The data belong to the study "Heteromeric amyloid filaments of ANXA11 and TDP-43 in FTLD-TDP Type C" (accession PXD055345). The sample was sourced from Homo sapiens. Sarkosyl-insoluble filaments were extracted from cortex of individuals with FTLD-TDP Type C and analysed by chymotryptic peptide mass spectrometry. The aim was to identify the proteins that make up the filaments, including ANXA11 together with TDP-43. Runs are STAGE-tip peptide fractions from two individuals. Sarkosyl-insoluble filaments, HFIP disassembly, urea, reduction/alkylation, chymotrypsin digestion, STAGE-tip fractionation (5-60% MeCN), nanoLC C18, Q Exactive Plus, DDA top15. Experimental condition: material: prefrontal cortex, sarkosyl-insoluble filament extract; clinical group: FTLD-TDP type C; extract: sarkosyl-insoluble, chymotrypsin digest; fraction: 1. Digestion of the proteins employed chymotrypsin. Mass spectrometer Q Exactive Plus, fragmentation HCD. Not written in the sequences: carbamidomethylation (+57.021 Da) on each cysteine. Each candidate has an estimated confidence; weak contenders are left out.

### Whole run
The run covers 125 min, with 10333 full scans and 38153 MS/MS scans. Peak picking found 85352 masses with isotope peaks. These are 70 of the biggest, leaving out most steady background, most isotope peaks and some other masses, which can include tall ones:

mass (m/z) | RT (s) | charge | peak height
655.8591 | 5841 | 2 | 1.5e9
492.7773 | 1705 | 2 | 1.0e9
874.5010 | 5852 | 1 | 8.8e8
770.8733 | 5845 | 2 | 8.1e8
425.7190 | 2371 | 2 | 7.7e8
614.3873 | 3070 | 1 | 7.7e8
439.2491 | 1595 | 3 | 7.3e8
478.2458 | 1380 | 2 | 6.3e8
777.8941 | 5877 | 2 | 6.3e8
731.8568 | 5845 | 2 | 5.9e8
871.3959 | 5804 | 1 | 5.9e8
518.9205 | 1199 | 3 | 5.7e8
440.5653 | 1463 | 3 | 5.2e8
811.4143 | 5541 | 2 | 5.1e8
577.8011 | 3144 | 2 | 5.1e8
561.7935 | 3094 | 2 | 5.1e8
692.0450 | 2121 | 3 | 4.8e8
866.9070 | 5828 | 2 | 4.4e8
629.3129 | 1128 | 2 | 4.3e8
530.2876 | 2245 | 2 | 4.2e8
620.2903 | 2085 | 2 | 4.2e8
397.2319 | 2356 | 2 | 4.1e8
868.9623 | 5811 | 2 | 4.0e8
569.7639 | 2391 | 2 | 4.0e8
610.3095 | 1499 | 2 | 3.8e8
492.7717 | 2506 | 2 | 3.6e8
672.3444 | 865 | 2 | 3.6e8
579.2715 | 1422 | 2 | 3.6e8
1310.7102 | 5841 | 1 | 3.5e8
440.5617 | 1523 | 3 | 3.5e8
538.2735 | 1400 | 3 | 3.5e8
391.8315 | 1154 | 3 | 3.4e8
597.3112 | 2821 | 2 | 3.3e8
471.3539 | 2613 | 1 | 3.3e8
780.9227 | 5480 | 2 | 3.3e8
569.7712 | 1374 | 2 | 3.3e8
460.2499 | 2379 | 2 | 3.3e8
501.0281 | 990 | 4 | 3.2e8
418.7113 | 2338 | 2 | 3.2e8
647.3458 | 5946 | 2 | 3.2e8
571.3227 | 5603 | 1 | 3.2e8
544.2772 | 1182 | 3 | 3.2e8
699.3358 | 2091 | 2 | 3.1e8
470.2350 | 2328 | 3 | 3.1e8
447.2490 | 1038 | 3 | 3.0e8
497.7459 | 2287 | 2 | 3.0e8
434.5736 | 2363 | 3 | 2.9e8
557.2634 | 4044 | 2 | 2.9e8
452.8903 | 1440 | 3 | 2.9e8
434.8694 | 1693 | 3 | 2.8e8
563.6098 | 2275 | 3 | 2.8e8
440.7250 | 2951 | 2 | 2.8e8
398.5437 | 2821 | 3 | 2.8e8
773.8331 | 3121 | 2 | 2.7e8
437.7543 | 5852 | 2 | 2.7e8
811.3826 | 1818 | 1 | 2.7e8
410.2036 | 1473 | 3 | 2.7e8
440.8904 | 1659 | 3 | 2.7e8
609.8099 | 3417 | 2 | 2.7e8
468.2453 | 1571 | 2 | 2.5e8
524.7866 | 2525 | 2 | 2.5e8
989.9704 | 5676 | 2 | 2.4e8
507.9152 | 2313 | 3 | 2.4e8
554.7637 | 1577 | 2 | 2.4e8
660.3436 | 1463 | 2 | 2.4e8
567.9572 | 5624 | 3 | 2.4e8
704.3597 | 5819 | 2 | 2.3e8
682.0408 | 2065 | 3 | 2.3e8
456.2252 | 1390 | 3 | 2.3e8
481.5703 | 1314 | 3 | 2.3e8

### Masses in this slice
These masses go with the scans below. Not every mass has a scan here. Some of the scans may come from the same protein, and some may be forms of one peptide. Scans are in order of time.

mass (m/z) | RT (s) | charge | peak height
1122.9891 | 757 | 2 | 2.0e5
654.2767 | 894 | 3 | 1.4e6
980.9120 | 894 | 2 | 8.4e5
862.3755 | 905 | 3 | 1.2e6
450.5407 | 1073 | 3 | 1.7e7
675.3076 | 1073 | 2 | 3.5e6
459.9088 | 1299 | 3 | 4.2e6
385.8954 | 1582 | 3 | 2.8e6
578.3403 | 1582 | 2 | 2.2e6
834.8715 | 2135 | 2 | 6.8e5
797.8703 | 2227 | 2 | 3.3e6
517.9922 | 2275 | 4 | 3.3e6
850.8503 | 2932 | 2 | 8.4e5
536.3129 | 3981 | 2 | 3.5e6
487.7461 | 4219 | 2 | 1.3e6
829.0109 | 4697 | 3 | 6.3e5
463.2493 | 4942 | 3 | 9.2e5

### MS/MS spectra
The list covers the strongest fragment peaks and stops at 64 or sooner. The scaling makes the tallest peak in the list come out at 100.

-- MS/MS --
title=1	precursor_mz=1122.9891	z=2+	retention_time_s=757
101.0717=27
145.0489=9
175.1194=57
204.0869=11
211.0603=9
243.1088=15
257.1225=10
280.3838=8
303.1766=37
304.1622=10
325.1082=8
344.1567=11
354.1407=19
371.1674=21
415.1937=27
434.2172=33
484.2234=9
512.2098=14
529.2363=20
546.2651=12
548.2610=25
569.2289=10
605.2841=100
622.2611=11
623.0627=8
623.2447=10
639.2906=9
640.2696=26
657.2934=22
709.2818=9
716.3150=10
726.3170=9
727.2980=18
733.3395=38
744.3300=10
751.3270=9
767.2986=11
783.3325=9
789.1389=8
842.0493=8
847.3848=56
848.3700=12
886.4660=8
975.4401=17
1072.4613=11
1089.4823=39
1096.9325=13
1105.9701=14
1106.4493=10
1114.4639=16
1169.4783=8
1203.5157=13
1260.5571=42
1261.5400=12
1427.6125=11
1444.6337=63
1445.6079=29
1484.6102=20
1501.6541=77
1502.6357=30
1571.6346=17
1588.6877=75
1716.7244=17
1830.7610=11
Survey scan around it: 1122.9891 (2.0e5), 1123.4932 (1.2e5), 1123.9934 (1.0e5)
Top candidate: ASQQNQSGPSGNNQNQGNMQR (99%)
Source protein: TAR DNA-binding protein 43 (TARDBP, Q13148)
Ion assignments: 175.1194 = y1, 303.1766 = y2, 434.2172 = y3, 548.2610 = y4, 605.2841 = y5, 733.3395 = y6, 847.3848 = y7, 975.4401 = y8, 1089.4823 = y9, 1203.5157 = y10, 1260.5571 = y11, 1444.6337 = y13, 1501.6541 = y14, 751.3270 = y14++, 1588.6877 = y15, 415.1937 = b4, 529.2363 = b5, 657.2934 = b6, 744.3300 = b7, 716.3150 = y6-NH3, 1072.4613 = y9-NH3, 622.2611 = y11-NH3++, 1427.6125 = y13-NH3, 512.2098 = b5-NH3, 639.2906 = b6-H2O, 640.2696 = b6-NH3, 726.3170 = b7-H2O, 727.2980 = b7-NH3, 783.3325 = b8-H2O, 243.1088 = internal QN, 257.1225 = internal QQ, 344.1567 = internal SQQ, 371.1674 = internal QQN, 101.0717 = immonium Q

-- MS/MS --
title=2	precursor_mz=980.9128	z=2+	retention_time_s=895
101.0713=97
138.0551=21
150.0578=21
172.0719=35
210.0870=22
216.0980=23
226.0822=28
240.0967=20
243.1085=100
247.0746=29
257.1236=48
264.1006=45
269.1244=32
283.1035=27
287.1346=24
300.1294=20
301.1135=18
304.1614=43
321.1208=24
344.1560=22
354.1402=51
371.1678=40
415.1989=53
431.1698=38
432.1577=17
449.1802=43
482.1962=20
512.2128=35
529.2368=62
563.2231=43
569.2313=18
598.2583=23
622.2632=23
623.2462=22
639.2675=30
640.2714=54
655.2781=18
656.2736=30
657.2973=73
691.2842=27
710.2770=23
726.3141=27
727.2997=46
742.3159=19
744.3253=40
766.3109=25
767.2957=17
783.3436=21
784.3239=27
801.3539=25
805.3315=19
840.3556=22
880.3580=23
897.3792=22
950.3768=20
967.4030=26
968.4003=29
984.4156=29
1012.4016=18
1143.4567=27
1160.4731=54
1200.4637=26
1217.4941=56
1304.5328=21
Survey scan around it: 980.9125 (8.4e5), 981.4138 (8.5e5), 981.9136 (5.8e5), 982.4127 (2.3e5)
Compared with scan 1, the neutral mass is about 284.15 Da lighter. Shared peaks include that scan's b4, b5, b6 and b7. Shifted by that mass: that scan's y4 to 264.1006 (y2 here), y6 to 449.1802 (y4 here), y7 to 563.2231 (y5 here), y8 to 691.2842 (y6 here), y9 to 805.3315 (y7 here).
Top candidate: ASQQNQSGPSGNNQNQGNM (99%)
Source protein: TAR DNA-binding protein 43 (TARDBP, Q13148)
Ion assignments: 150.0578 = y1, 264.1006 = y2, 321.1208 = y3, 449.1802 = y4, 563.2231 = y5, 691.2842 = y6, 805.3315 = y7, 1160.4731 = y11, 1217.4941 = y12, 1304.5328 = y13, 287.1346 = b3, 415.1989 = b4, 529.2368 = b5, 657.2973 = b6, 744.3253 = b7, 801.3539 = b8, 247.0746 = y2-NH3, 431.1698 = y4-H2O, 432.1577 = y4-NH3, 1143.4567 = y11-NH3, 1200.4637 = y12-NH3, 269.1244 = b3-H2O, 512.2128 = b5-NH3, 640.2714 = b6-NH3, 726.3141 = b7-H2O, 727.2997 = b7-NH3, 783.3436 = b8-H2O, 784.3239 = b8-NH3, 968.4003 = b10-NH3, 172.0719 = internal GN, 216.0980 = internal SQ, 243.1085 = internal QN, 257.1236 = internal QQ, 300.1294 = internal NQG, 344.1560 = internal SQQ, 371.1678 = internal QQN, 598.2583 = internal PSGNNQ, 101.0713 = immonium Q

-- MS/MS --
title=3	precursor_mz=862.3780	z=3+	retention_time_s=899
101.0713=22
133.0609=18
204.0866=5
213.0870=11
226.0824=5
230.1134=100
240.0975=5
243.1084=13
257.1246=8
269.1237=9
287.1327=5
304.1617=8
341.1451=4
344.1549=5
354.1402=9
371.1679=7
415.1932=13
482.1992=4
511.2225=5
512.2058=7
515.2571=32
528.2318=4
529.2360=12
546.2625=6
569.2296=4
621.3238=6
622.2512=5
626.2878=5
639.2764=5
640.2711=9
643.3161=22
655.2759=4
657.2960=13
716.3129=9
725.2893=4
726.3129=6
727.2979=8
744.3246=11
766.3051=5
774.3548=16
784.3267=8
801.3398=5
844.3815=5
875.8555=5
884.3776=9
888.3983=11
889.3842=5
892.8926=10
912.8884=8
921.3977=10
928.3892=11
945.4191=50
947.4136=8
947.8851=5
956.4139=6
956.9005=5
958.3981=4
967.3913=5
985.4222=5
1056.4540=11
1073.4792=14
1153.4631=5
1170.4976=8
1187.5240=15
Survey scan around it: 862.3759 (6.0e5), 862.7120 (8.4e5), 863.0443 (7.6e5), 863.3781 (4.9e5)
Compared with scan 1, the neutral mass is about 340.15 Da heavier. Recurring here: that scan's b4, b5, b6 and b7. Moved by the same mass: that scan's y1 to 515.2571 (y4 here), y2 to 643.3161 (y5 here), y3 to 774.3548 (y6 here), y4 to 888.3983 (y7 here), y5 to 945.4191 (y8 here).
Top candidate: ASQQNQSGPSGNNQNQGNMQREPN (99%)
Source protein: TAR DNA-binding protein 43 (TARDBP, Q13148)
Ion assignments: 133.0609 = y1, 230.1134 = y2, 515.2571 = y4, 643.3161 = y5, 774.3548 = y6, 888.3983 = y7, 945.4191 = y8, 1073.4792 = y9, 1187.5240 = y10, 892.8926 = y16++, 921.3977 = y17++, 287.1327 = b3, 415.1932 = b4, 529.2360 = b5, 657.2960 = b6, 744.3246 = b7, 801.3398 = b8, 213.0870 = y2-NH3, 341.1451 = y3-H2O, 626.2878 = y5-NH3, 928.3892 = y8-NH3, 1056.4540 = y9-NH3, 528.2318 = y9-H2O++, 1170.4976 = y10-NH3, 884.3776 = y16-NH3++, 912.8884 = y17-NH3++, 269.1237 = b3-H2O, 511.2225 = b5-H2O, 512.2058 = b5-NH3, 640.2711 = b6-NH3, 726.3129 = b7-H2O, 727.2979 = b7-NH3, 784.3267 = b8-NH3, 243.1084 = internal QN, 257.1246 = internal QQ, 344.1549 = internal SQQ, 371.1679 = internal QQN, 101.0713 = immonium Q

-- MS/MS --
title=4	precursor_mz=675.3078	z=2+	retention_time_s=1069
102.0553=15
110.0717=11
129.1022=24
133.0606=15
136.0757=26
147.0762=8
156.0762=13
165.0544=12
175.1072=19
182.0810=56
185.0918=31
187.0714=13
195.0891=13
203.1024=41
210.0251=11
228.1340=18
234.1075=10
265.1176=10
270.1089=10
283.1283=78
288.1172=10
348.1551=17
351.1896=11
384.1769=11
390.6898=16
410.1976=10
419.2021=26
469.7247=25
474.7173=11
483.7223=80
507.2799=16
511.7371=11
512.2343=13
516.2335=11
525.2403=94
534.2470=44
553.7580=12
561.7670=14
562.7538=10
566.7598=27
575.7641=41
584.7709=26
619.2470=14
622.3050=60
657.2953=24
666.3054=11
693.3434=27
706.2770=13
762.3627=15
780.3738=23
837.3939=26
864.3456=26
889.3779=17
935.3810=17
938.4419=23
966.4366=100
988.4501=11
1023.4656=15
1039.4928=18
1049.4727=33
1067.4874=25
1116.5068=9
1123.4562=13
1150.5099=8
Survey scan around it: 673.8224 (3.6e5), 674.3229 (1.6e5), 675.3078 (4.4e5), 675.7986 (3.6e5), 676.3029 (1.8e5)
Top candidate: GHRGVDASGETTY (99%)
Source protein: Phosphatidylinositol 4-phosphate 5-kinase type-1 gamma (PIP5K1C, O60331)
Ion assignments: 182.0810 = y1, 283.1283 = y2, 384.1769 = y3, 195.0891 = b2, 351.1896 = b3, 507.2799 = b5, 622.3050 = b6, 693.3434 = b7, 780.3738 = b8, 390.6898 = b8++, 837.3939 = b9, 419.2021 = b9++, 966.4366 = b10, 483.7223 = b10++, 1067.4874 = b11, 534.2470 = b11++, 584.7709 = b12++, 265.1176 = y2-H2O, 762.3627 = b8-H2O, 410.1976 = b9-H2O++, 474.7173 = b10-H2O++, 1049.4727 = b11-H2O, 525.2403 = b11-H2O++, 575.7641 = b12-H2O++, 938.4419 = a10, 1039.4928 = a11, 666.3054 = precursor-H2O++, 175.1072 = internal TT-CO, 185.0918 = internal TT-H2O, 187.0714 = internal DA, 203.1024 = internal TT, 270.1089 = internal GET-H2O, 288.1172 = internal GET, 102.0553 = immonium E, 110.0717 = immonium H, 136.0757 = immonium Y

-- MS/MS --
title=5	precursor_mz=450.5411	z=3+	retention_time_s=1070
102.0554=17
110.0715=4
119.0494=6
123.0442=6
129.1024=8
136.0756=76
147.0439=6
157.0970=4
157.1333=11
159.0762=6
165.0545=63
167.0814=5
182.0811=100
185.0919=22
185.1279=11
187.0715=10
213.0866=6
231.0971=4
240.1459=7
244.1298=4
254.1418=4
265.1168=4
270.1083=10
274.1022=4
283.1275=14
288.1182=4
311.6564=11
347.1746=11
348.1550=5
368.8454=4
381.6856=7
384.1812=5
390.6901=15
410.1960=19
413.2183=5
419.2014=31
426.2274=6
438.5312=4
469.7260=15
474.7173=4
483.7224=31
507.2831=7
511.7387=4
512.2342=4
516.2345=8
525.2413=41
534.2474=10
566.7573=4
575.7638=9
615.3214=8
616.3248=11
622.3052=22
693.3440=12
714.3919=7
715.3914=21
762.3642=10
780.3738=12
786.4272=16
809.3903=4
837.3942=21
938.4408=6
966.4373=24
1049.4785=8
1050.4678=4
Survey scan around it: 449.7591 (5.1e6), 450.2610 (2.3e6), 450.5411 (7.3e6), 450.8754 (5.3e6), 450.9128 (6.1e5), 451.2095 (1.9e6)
Same neutral mass as scan 4, at another charge and at about the same time. Shared peaks include scan 4's b8++, b9, b9++, b10, b10++, b11++, y1 and y2.
Top candidate: GHRGVDASGETTY (99%)
Source protein: Phosphatidylinositol 4-phosphate 5-kinase type-1 gamma (PIP5K1C, O60331)
Ion assignments: 182.0811 = y1, 283.1275 = y2, 507.2831 = b5, 254.1418 = b5++, 622.3052 = b6, 311.6564 = b6++, 693.3440 = b7, 347.1746 = b7++, 780.3738 = b8, 390.6901 = b8++, 837.3942 = b9, 419.2014 = b9++, 966.4373 = b10, 483.7224 = b10++, 534.2474 = b11++, 265.1168 = y2-H2O, 762.3642 = b8-H2O, 381.6856 = b8-H2O++, 410.1960 = b9-H2O++, 474.7173 = b10-H2O++, 1049.4785 = b11-H2O, 1050.4678 = b11-NH3, 525.2413 = b11-H2O++, 575.7638 = b12-H2O++, 938.4408 = a10, 129.1024 = internal GV-CO, 157.0970 = internal GV, 159.0762 = internal AS, 187.0715 = internal DA, 213.0866 = internal ET-H2O, 231.0971 = internal ET, 270.1083 = internal GET-H2O, 274.1022 = internal DAS, 288.1182 = internal GET, 102.0554 = immonium E, 110.0715 = immonium H, 136.0756 = immonium Y

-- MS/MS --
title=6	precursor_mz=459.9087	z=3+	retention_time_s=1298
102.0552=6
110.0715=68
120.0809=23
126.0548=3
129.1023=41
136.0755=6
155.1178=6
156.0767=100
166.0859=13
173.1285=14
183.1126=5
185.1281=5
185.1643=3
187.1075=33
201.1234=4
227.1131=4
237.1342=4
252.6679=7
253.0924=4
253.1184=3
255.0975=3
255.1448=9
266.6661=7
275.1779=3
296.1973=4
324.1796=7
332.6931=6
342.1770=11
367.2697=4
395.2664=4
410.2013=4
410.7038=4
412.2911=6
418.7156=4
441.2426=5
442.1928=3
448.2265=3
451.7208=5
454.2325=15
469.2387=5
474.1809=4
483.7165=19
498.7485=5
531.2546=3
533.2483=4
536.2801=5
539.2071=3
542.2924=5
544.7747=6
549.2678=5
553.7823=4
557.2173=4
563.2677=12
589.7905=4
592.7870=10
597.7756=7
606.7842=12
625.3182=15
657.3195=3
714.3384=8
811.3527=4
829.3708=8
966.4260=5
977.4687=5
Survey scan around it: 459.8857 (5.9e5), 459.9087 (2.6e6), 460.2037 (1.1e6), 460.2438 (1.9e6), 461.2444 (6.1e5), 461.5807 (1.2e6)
Top candidate: KALVHDGDTVSVH (99%)
Source protein: Phosphatidylinositol 4-phosphate 5-kinase type-1 gamma (PIP5K1C, O60331) (or a close relative)
Ion assignments: 156.0767 = y1, 255.1448 = y2, 342.1770 = y3, 441.2426 = y4, 542.2924 = y5, 657.3195 = y6, 714.3384 = y7, 829.3708 = y8, 966.4260 = y9, 483.7165 = y9++, 533.2483 = y10++, 589.7905 = y11++, 625.3182 = y12++, 412.2911 = b4, 275.1779 = b5++, 332.6931 = b6++, 418.7156 = b8++, 469.2387 = b9++, 237.1342 = y2-H2O, 811.3527 = y8-H2O, 183.1126 = b2-NH3, 296.1973 = b3-NH3, 395.2664 = b4-NH3, 266.6661 = b5-NH3++, 324.1796 = b6-NH3++, 410.2013 = b8-NH3++, 553.7823 = b11-NH3++, 454.2325 = precursor-NH3+++, 173.1285 = internal TV-CO, 185.1281 = internal AL, 187.1075 = internal VS, 201.1234 = internal TV, 253.0924 = internal HD, 110.0715 = immonium H

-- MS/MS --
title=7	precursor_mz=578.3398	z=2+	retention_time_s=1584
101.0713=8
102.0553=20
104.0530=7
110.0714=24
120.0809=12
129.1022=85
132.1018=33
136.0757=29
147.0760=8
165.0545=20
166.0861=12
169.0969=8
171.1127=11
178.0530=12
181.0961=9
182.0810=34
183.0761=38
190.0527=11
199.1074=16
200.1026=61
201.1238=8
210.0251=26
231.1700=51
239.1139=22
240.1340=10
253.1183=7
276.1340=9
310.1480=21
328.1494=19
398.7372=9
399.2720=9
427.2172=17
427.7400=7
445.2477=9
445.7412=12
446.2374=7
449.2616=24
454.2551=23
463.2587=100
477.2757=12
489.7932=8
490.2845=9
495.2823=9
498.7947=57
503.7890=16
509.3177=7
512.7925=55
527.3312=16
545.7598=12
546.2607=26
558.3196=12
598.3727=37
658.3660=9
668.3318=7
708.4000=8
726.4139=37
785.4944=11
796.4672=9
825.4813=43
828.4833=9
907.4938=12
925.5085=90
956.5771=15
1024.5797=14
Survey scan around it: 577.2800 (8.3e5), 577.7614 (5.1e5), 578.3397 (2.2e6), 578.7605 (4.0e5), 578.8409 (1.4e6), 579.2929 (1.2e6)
Top candidate: AQKKAAPTEVL (99%)
Source protein: Phosphatidylinositol 4-phosphate 5-kinase type-1 gamma (PIP5K1C, O60331)
Ion assignments: 132.1018 = y1, 231.1700 = y2, 828.4833 = y8, 956.5771 = y9, 200.1026 = b2, 527.3312 = b5, 598.3727 = b6, 796.4672 = b8, 398.7372 = b8++, 925.5085 = b9, 463.2587 = b9++, 1024.5797 = b10, 512.7925 = b10++, 183.0761 = b2-NH3, 509.3177 = b5-H2O, 907.4938 = b9-H2O, 454.2551 = b9-H2O++, 503.7890 = b10-H2O++, 169.0969 = internal AP, 171.1127 = internal PT-CO, 181.0961 = internal PT-H2O, 199.1074 = internal PT, 240.1340 = internal AAP, 328.1494 = internal PTE, 399.2720 = internal KKAA, 427.2172 = internal PTEV, 101.0713 = immonium Q, 102.0553 = immonium E

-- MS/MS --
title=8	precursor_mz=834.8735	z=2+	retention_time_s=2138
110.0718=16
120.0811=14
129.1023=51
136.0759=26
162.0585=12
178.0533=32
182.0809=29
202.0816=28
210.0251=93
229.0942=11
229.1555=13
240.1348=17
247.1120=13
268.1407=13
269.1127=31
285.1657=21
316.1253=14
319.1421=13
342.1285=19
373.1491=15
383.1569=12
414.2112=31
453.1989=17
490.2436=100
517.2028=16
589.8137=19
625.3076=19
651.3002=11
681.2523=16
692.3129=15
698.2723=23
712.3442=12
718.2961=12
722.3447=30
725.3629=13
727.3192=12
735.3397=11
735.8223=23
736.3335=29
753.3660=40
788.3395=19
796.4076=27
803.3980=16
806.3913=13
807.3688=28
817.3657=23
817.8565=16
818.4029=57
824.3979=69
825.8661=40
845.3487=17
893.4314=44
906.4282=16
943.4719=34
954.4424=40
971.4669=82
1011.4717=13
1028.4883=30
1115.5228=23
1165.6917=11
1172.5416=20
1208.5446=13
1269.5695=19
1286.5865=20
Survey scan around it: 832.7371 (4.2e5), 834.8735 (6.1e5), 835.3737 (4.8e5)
Top candidate: QREPNQAFGSGNNSY (99%)
Source protein: TAR DNA-binding protein 43 (TARDBP, Q13148)
Ion assignments: 182.0809 = y1, 269.1127 = y2, 383.1569 = y3, 698.2723 = y7, 845.3487 = y8, 285.1657 = b2, 414.2112 = b3, 625.3076 = b5, 753.3660 = b6, 824.3979 = b7, 971.4669 = b8, 1028.4883 = b9, 1115.5228 = b10, 1172.5416 = b11, 1286.5865 = b12, 681.2523 = y7-NH3, 268.1407 = b2-NH3, 736.3335 = b6-NH3, 806.3913 = b7-H2O, 807.3688 = b7-NH3, 954.4424 = b8-NH3, 1011.4717 = b9-NH3, 1269.5695 = b12-NH3, 735.8223 = b14-NH3++, 725.3629 = a6, 796.4076 = a7, 943.4719 = a8, 825.8661 = precursor-H2O++, 202.0816 = internal NS, 229.0942 = internal NN, 316.1253 = internal NNS, 373.1491 = internal SGNN, 120.0811 = immonium F, 136.0759 = immonium Y

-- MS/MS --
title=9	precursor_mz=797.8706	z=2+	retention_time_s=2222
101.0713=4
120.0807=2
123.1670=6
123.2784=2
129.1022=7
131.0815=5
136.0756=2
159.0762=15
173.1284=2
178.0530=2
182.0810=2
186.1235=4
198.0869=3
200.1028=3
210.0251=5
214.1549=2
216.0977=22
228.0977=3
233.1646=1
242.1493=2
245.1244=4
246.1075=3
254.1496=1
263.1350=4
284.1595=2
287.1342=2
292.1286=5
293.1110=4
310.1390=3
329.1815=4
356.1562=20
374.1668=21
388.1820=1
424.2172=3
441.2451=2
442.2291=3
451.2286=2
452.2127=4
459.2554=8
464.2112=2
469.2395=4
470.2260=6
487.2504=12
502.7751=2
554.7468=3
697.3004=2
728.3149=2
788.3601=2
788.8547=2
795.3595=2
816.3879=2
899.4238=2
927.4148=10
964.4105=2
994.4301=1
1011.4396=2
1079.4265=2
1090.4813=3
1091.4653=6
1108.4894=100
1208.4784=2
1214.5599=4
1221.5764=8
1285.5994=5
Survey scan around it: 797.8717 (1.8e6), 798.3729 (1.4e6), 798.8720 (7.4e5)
Top candidate: SASQIPSEREEAQY (99%)
Source protein: Phosphatidylinositol 4-phosphate 5-kinase type-1 gamma (PIP5K1C, O60331)
Ion assignments: 182.0810 = y1, 310.1390 = y2, 795.3595 = y6, 1011.4396 = y8, 1108.4894 = y9, 554.7468 = y9++, 1221.5764 = y10, 159.0762 = b2, 246.1075 = b3, 374.1668 = b4, 487.2504 = b5, 1214.5599 = b11, 1285.5994 = b12, 292.1286 = y2-H2O, 293.1110 = y2-NH3, 1090.4813 = y9-H2O, 1091.4653 = y9-NH3, 228.0977 = b3-H2O, 356.1562 = b4-H2O, 469.2395 = b5-H2O, 470.2260 = b5-NH3, 131.0815 = a2, 459.2554 = a5, 198.0869 = internal SQ-H2O, 200.1028 = internal AQ, 214.1549 = internal QI-CO, 216.0977 = internal SQ, 242.1493 = internal QI, 287.1342 = internal ASQ, 329.1815 = internal SQI, 728.3149 = internal PSEREE, 101.0713 = immonium Q, 136.0756 = immonium Y

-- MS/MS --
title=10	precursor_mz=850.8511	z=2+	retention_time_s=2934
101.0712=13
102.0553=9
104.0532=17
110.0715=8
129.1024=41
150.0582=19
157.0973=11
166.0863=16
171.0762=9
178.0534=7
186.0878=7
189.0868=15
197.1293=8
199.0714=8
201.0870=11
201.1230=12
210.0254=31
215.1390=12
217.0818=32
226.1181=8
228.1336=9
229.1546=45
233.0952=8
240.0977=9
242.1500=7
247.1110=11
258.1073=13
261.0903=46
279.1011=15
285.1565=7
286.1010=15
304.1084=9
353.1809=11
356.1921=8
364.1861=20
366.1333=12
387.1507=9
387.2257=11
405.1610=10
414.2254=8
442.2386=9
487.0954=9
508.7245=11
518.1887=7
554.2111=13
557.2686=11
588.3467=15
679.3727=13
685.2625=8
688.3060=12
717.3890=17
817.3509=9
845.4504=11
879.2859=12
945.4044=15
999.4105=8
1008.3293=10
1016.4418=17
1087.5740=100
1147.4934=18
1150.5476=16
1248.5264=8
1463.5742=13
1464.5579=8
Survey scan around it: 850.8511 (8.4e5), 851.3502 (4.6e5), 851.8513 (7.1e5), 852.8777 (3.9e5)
Top candidate: ANKQDMEQAMTSSEM (99%)
Source protein: ADP-ribosylation factor-like protein 1 (ARL1, P40616)
Ion assignments: 150.0582 = y1, 279.1011 = y2, 366.1333 = y3, 554.2111 = y5, 685.2625 = y6, 186.0878 = b2, 442.2386 = b4, 557.2686 = b5, 688.3060 = b6, 817.3509 = b7, 945.4044 = b8, 1016.4418 = b9, 508.7245 = b9++, 1147.4934 = b10, 1248.5264 = b11, 261.0903 = y2-H2O, 999.4105 = b9-NH3, 405.1610 = internal TSSE, 101.0712 = immonium Q, 102.0553 = immonium E, 104.0532 = immonium M

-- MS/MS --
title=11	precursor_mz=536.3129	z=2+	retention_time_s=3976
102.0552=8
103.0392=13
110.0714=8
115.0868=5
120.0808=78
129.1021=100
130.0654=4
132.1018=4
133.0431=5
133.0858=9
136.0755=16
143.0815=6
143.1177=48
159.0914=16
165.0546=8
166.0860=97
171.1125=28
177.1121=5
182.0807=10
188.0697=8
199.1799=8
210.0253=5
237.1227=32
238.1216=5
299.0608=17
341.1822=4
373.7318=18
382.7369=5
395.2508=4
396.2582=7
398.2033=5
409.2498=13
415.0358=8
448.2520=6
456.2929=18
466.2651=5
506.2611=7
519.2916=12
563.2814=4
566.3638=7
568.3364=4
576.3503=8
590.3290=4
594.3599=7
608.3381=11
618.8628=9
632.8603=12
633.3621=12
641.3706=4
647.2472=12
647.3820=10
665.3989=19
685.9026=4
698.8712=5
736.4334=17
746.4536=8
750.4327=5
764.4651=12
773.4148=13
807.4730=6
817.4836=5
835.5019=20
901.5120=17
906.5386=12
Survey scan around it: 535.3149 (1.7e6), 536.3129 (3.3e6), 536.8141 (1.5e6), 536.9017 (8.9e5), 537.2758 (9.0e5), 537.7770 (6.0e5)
Top candidate: AVKPLGPTAAF (99%)
Source protein: Phosphatidylinositol 4-phosphate 5-kinase type-1 gamma (PIP5K1C, O60331)
Ion assignments: 166.0860 = y1, 237.1227 = y2, 506.2611 = y5, 563.2814 = y6, 773.4148 = y8, 901.5120 = y9, 171.1125 = b2, 396.2582 = b4, 566.3638 = b6, 764.4651 = b8, 382.7369 = b8++, 835.5019 = b9, 906.5386 = b10, 746.4536 = b8-H2O, 373.7318 = b8-H2O++, 817.4836 = b9-H2O, 409.2498 = b9-H2O++, 143.1177 = a2, 115.0868 = internal AA-CO, 143.0815 = internal AA, 341.1822 = internal PTAA, 466.2651 = internal PLGPT, 120.0808 = immonium F

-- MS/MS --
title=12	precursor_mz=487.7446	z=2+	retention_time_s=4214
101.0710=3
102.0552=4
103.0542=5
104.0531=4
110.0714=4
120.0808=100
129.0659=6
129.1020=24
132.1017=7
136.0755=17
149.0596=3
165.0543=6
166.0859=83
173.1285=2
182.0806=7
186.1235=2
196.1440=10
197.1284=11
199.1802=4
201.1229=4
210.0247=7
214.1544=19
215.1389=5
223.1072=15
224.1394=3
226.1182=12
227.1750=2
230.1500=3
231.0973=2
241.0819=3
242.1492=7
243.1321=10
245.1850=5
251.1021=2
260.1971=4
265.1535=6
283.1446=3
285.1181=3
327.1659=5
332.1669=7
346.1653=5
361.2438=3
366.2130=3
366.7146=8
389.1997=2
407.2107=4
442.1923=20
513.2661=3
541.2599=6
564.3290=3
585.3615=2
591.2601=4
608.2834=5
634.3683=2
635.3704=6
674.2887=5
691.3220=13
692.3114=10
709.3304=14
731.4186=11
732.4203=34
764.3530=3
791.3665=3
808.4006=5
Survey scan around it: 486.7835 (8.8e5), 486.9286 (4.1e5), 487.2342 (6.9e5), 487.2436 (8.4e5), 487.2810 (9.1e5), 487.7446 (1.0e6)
Top candidate: KFMSNTVF via the M+1 peak (99%)
Source protein: Phosphatidylinositol 4-phosphate 5-kinase type-1 gamma (PIP5K1C, O60331)
Ion assignments: 166.0859 = y1, 265.1535 = y2, 407.2107 = b3, 608.2834 = b5, 709.3304 = b6, 808.4006 = b7, 389.1997 = b3-H2O, 591.2601 = b5-NH3, 691.3220 = b6-H2O, 692.3114 = b6-NH3, 346.1653 = b6-H2O++, 791.3665 = b7-NH3, 173.1285 = internal TV-CO, 201.1229 = internal TV, 104.0531 = immonium M, 120.0808 = immonium F

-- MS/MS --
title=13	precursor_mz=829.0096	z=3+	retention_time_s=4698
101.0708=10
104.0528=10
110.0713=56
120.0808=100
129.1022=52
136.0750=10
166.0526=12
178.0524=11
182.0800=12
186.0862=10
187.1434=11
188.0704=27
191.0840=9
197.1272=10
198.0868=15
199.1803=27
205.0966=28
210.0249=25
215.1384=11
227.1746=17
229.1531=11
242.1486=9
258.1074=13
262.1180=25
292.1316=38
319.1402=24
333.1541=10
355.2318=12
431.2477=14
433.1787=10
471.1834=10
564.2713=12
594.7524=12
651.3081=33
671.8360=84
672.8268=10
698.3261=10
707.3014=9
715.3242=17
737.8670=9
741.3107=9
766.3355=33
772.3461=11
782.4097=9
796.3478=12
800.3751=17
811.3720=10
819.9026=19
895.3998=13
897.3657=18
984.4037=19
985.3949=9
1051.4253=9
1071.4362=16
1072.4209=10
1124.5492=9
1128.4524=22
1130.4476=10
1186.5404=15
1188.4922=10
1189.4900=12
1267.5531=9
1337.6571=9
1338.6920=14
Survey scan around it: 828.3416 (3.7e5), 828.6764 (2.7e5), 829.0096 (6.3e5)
Top candidate: GSASNAGSGSGFNGGFGSSMDSKSSGW via the M+2 peak (55%) / GSASNAGSGSGFN(deam)GGFGSSMDSKSSGW via the M+1 peak (30%) / GSASN(deam)AGSGSGFNGGFGSSMDSKSSGW via the M+1 peak (5%)
A deamidated peptide is hard to tell from a heavier isotope of the unmodified one.
Source protein: TAR DNA-binding protein 43 (TARDBP, Q13148)
Ion assignments, assuming the first: 205.0966 = y1, 262.1180 = y2, 564.2713 = y5, 651.3081 = y6, 766.3355 = y7, 897.3657 = y8, 984.4037 = y9, 1071.4362 = y10, 1128.4524 = y11, 198.0868 = b3-H2O, 471.1834 = b6-NH3, 319.1402 = internal GFN, 104.0528 = immonium M, 120.0808 = immonium F

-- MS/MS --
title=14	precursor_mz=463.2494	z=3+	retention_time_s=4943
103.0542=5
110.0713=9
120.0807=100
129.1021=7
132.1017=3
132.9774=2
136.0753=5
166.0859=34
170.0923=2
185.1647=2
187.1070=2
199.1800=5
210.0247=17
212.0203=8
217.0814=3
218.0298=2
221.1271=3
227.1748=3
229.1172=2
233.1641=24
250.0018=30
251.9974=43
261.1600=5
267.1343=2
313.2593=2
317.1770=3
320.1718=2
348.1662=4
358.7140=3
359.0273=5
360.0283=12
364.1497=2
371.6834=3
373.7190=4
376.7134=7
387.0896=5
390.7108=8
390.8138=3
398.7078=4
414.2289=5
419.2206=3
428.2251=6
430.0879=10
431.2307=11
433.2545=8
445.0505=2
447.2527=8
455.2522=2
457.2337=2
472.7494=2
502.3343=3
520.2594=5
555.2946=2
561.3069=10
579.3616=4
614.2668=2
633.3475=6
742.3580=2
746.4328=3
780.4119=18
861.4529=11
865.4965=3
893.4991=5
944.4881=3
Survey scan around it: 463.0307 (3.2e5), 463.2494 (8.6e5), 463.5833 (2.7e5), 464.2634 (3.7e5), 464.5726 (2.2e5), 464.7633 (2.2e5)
Top candidate: FLPREHIIDTF (99%)
Source protein: Glycylpeptide N-tetradecanoyltransferase 2 (NMT2, O60551)
Ion assignments: 166.0859 = y1, 267.1343 = y2, 414.2289 = y10+++, 261.1600 = b2, 780.4119 = b6, 390.7108 = b6++, 893.4991 = b7, 447.2527 = b7++, 561.3069 = b9++, 364.1497 = y3-H2O, 555.2946 = y9-H2O++, 233.1641 = a2, 199.1800 = internal II-CO, 217.0814 = internal DT, 227.1748 = internal II, 229.1172 = internal ID, 520.2594 = internal PREH, 633.3475 = internal PREHI, 746.4328 = internal PREHII, 110.0713 = immonium H, 120.0807 = immonium F

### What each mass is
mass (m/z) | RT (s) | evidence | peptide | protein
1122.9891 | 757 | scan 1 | ASQQNQSGPSGNNQNQGNMQR | TARDBP
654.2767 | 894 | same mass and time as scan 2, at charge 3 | ASQQNQSGPSGNNQNQGNM | TARDBP
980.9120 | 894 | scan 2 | ASQQNQSGPSGNNQNQGNM | TARDBP
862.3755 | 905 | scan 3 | ASQQNQSGPSGNNQNQGNMQREPN | TARDBP
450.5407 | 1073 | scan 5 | GHRGVDASGETTY | PIP5K1C
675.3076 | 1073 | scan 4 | GHRGVDASGETTY | PIP5K1C
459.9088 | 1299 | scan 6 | KALVHDGDTVSVH | PIP5K1C (or a close relative)
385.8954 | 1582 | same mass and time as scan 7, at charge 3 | AQKKAAPTEVL | PIP5K1C
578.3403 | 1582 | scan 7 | AQKKAAPTEVL | PIP5K1C
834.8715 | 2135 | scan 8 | QREPNQAFGSGNNSY | TARDBP
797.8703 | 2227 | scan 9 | SASQIPSEREEAQY | PIP5K1C
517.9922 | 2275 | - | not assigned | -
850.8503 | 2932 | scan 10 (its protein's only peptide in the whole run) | ANKQDMEQAMTSSEM | ARL1 (rests on one peptide)
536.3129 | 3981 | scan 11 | AVKPLGPTAAF | PIP5K1C
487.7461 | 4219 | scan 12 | KFMSNTVF via the M+1 peak | PIP5K1C
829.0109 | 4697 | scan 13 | GSASNAGSGSGFNGGFGSSMDSKSSGW via the M+2 peak (uncertain) | TARDBP
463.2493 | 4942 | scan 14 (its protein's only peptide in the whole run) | FLPREHIIDTF | NMT2 (rests on one peptide)

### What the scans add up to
- Scans 1, 2, 3, 8 and 13: 5 peptides of TAR DNA-binding protein 43 (TARDBP, Q13148). These scans cover residues 341-374 and 386-412 of its 414 residues.
- Scans 4, 5, 6, 7, 9, 11 and 12: 6 peptides of Phosphatidylinositol 4-phosphate 5-kinase type-1 gamma (PIP5K1C, O60331). These scans cover residues 34-44, 59-71, 414-426, 437-444 and 465-489 of its 668 residues. 1 of the peptides could also come from a close relative.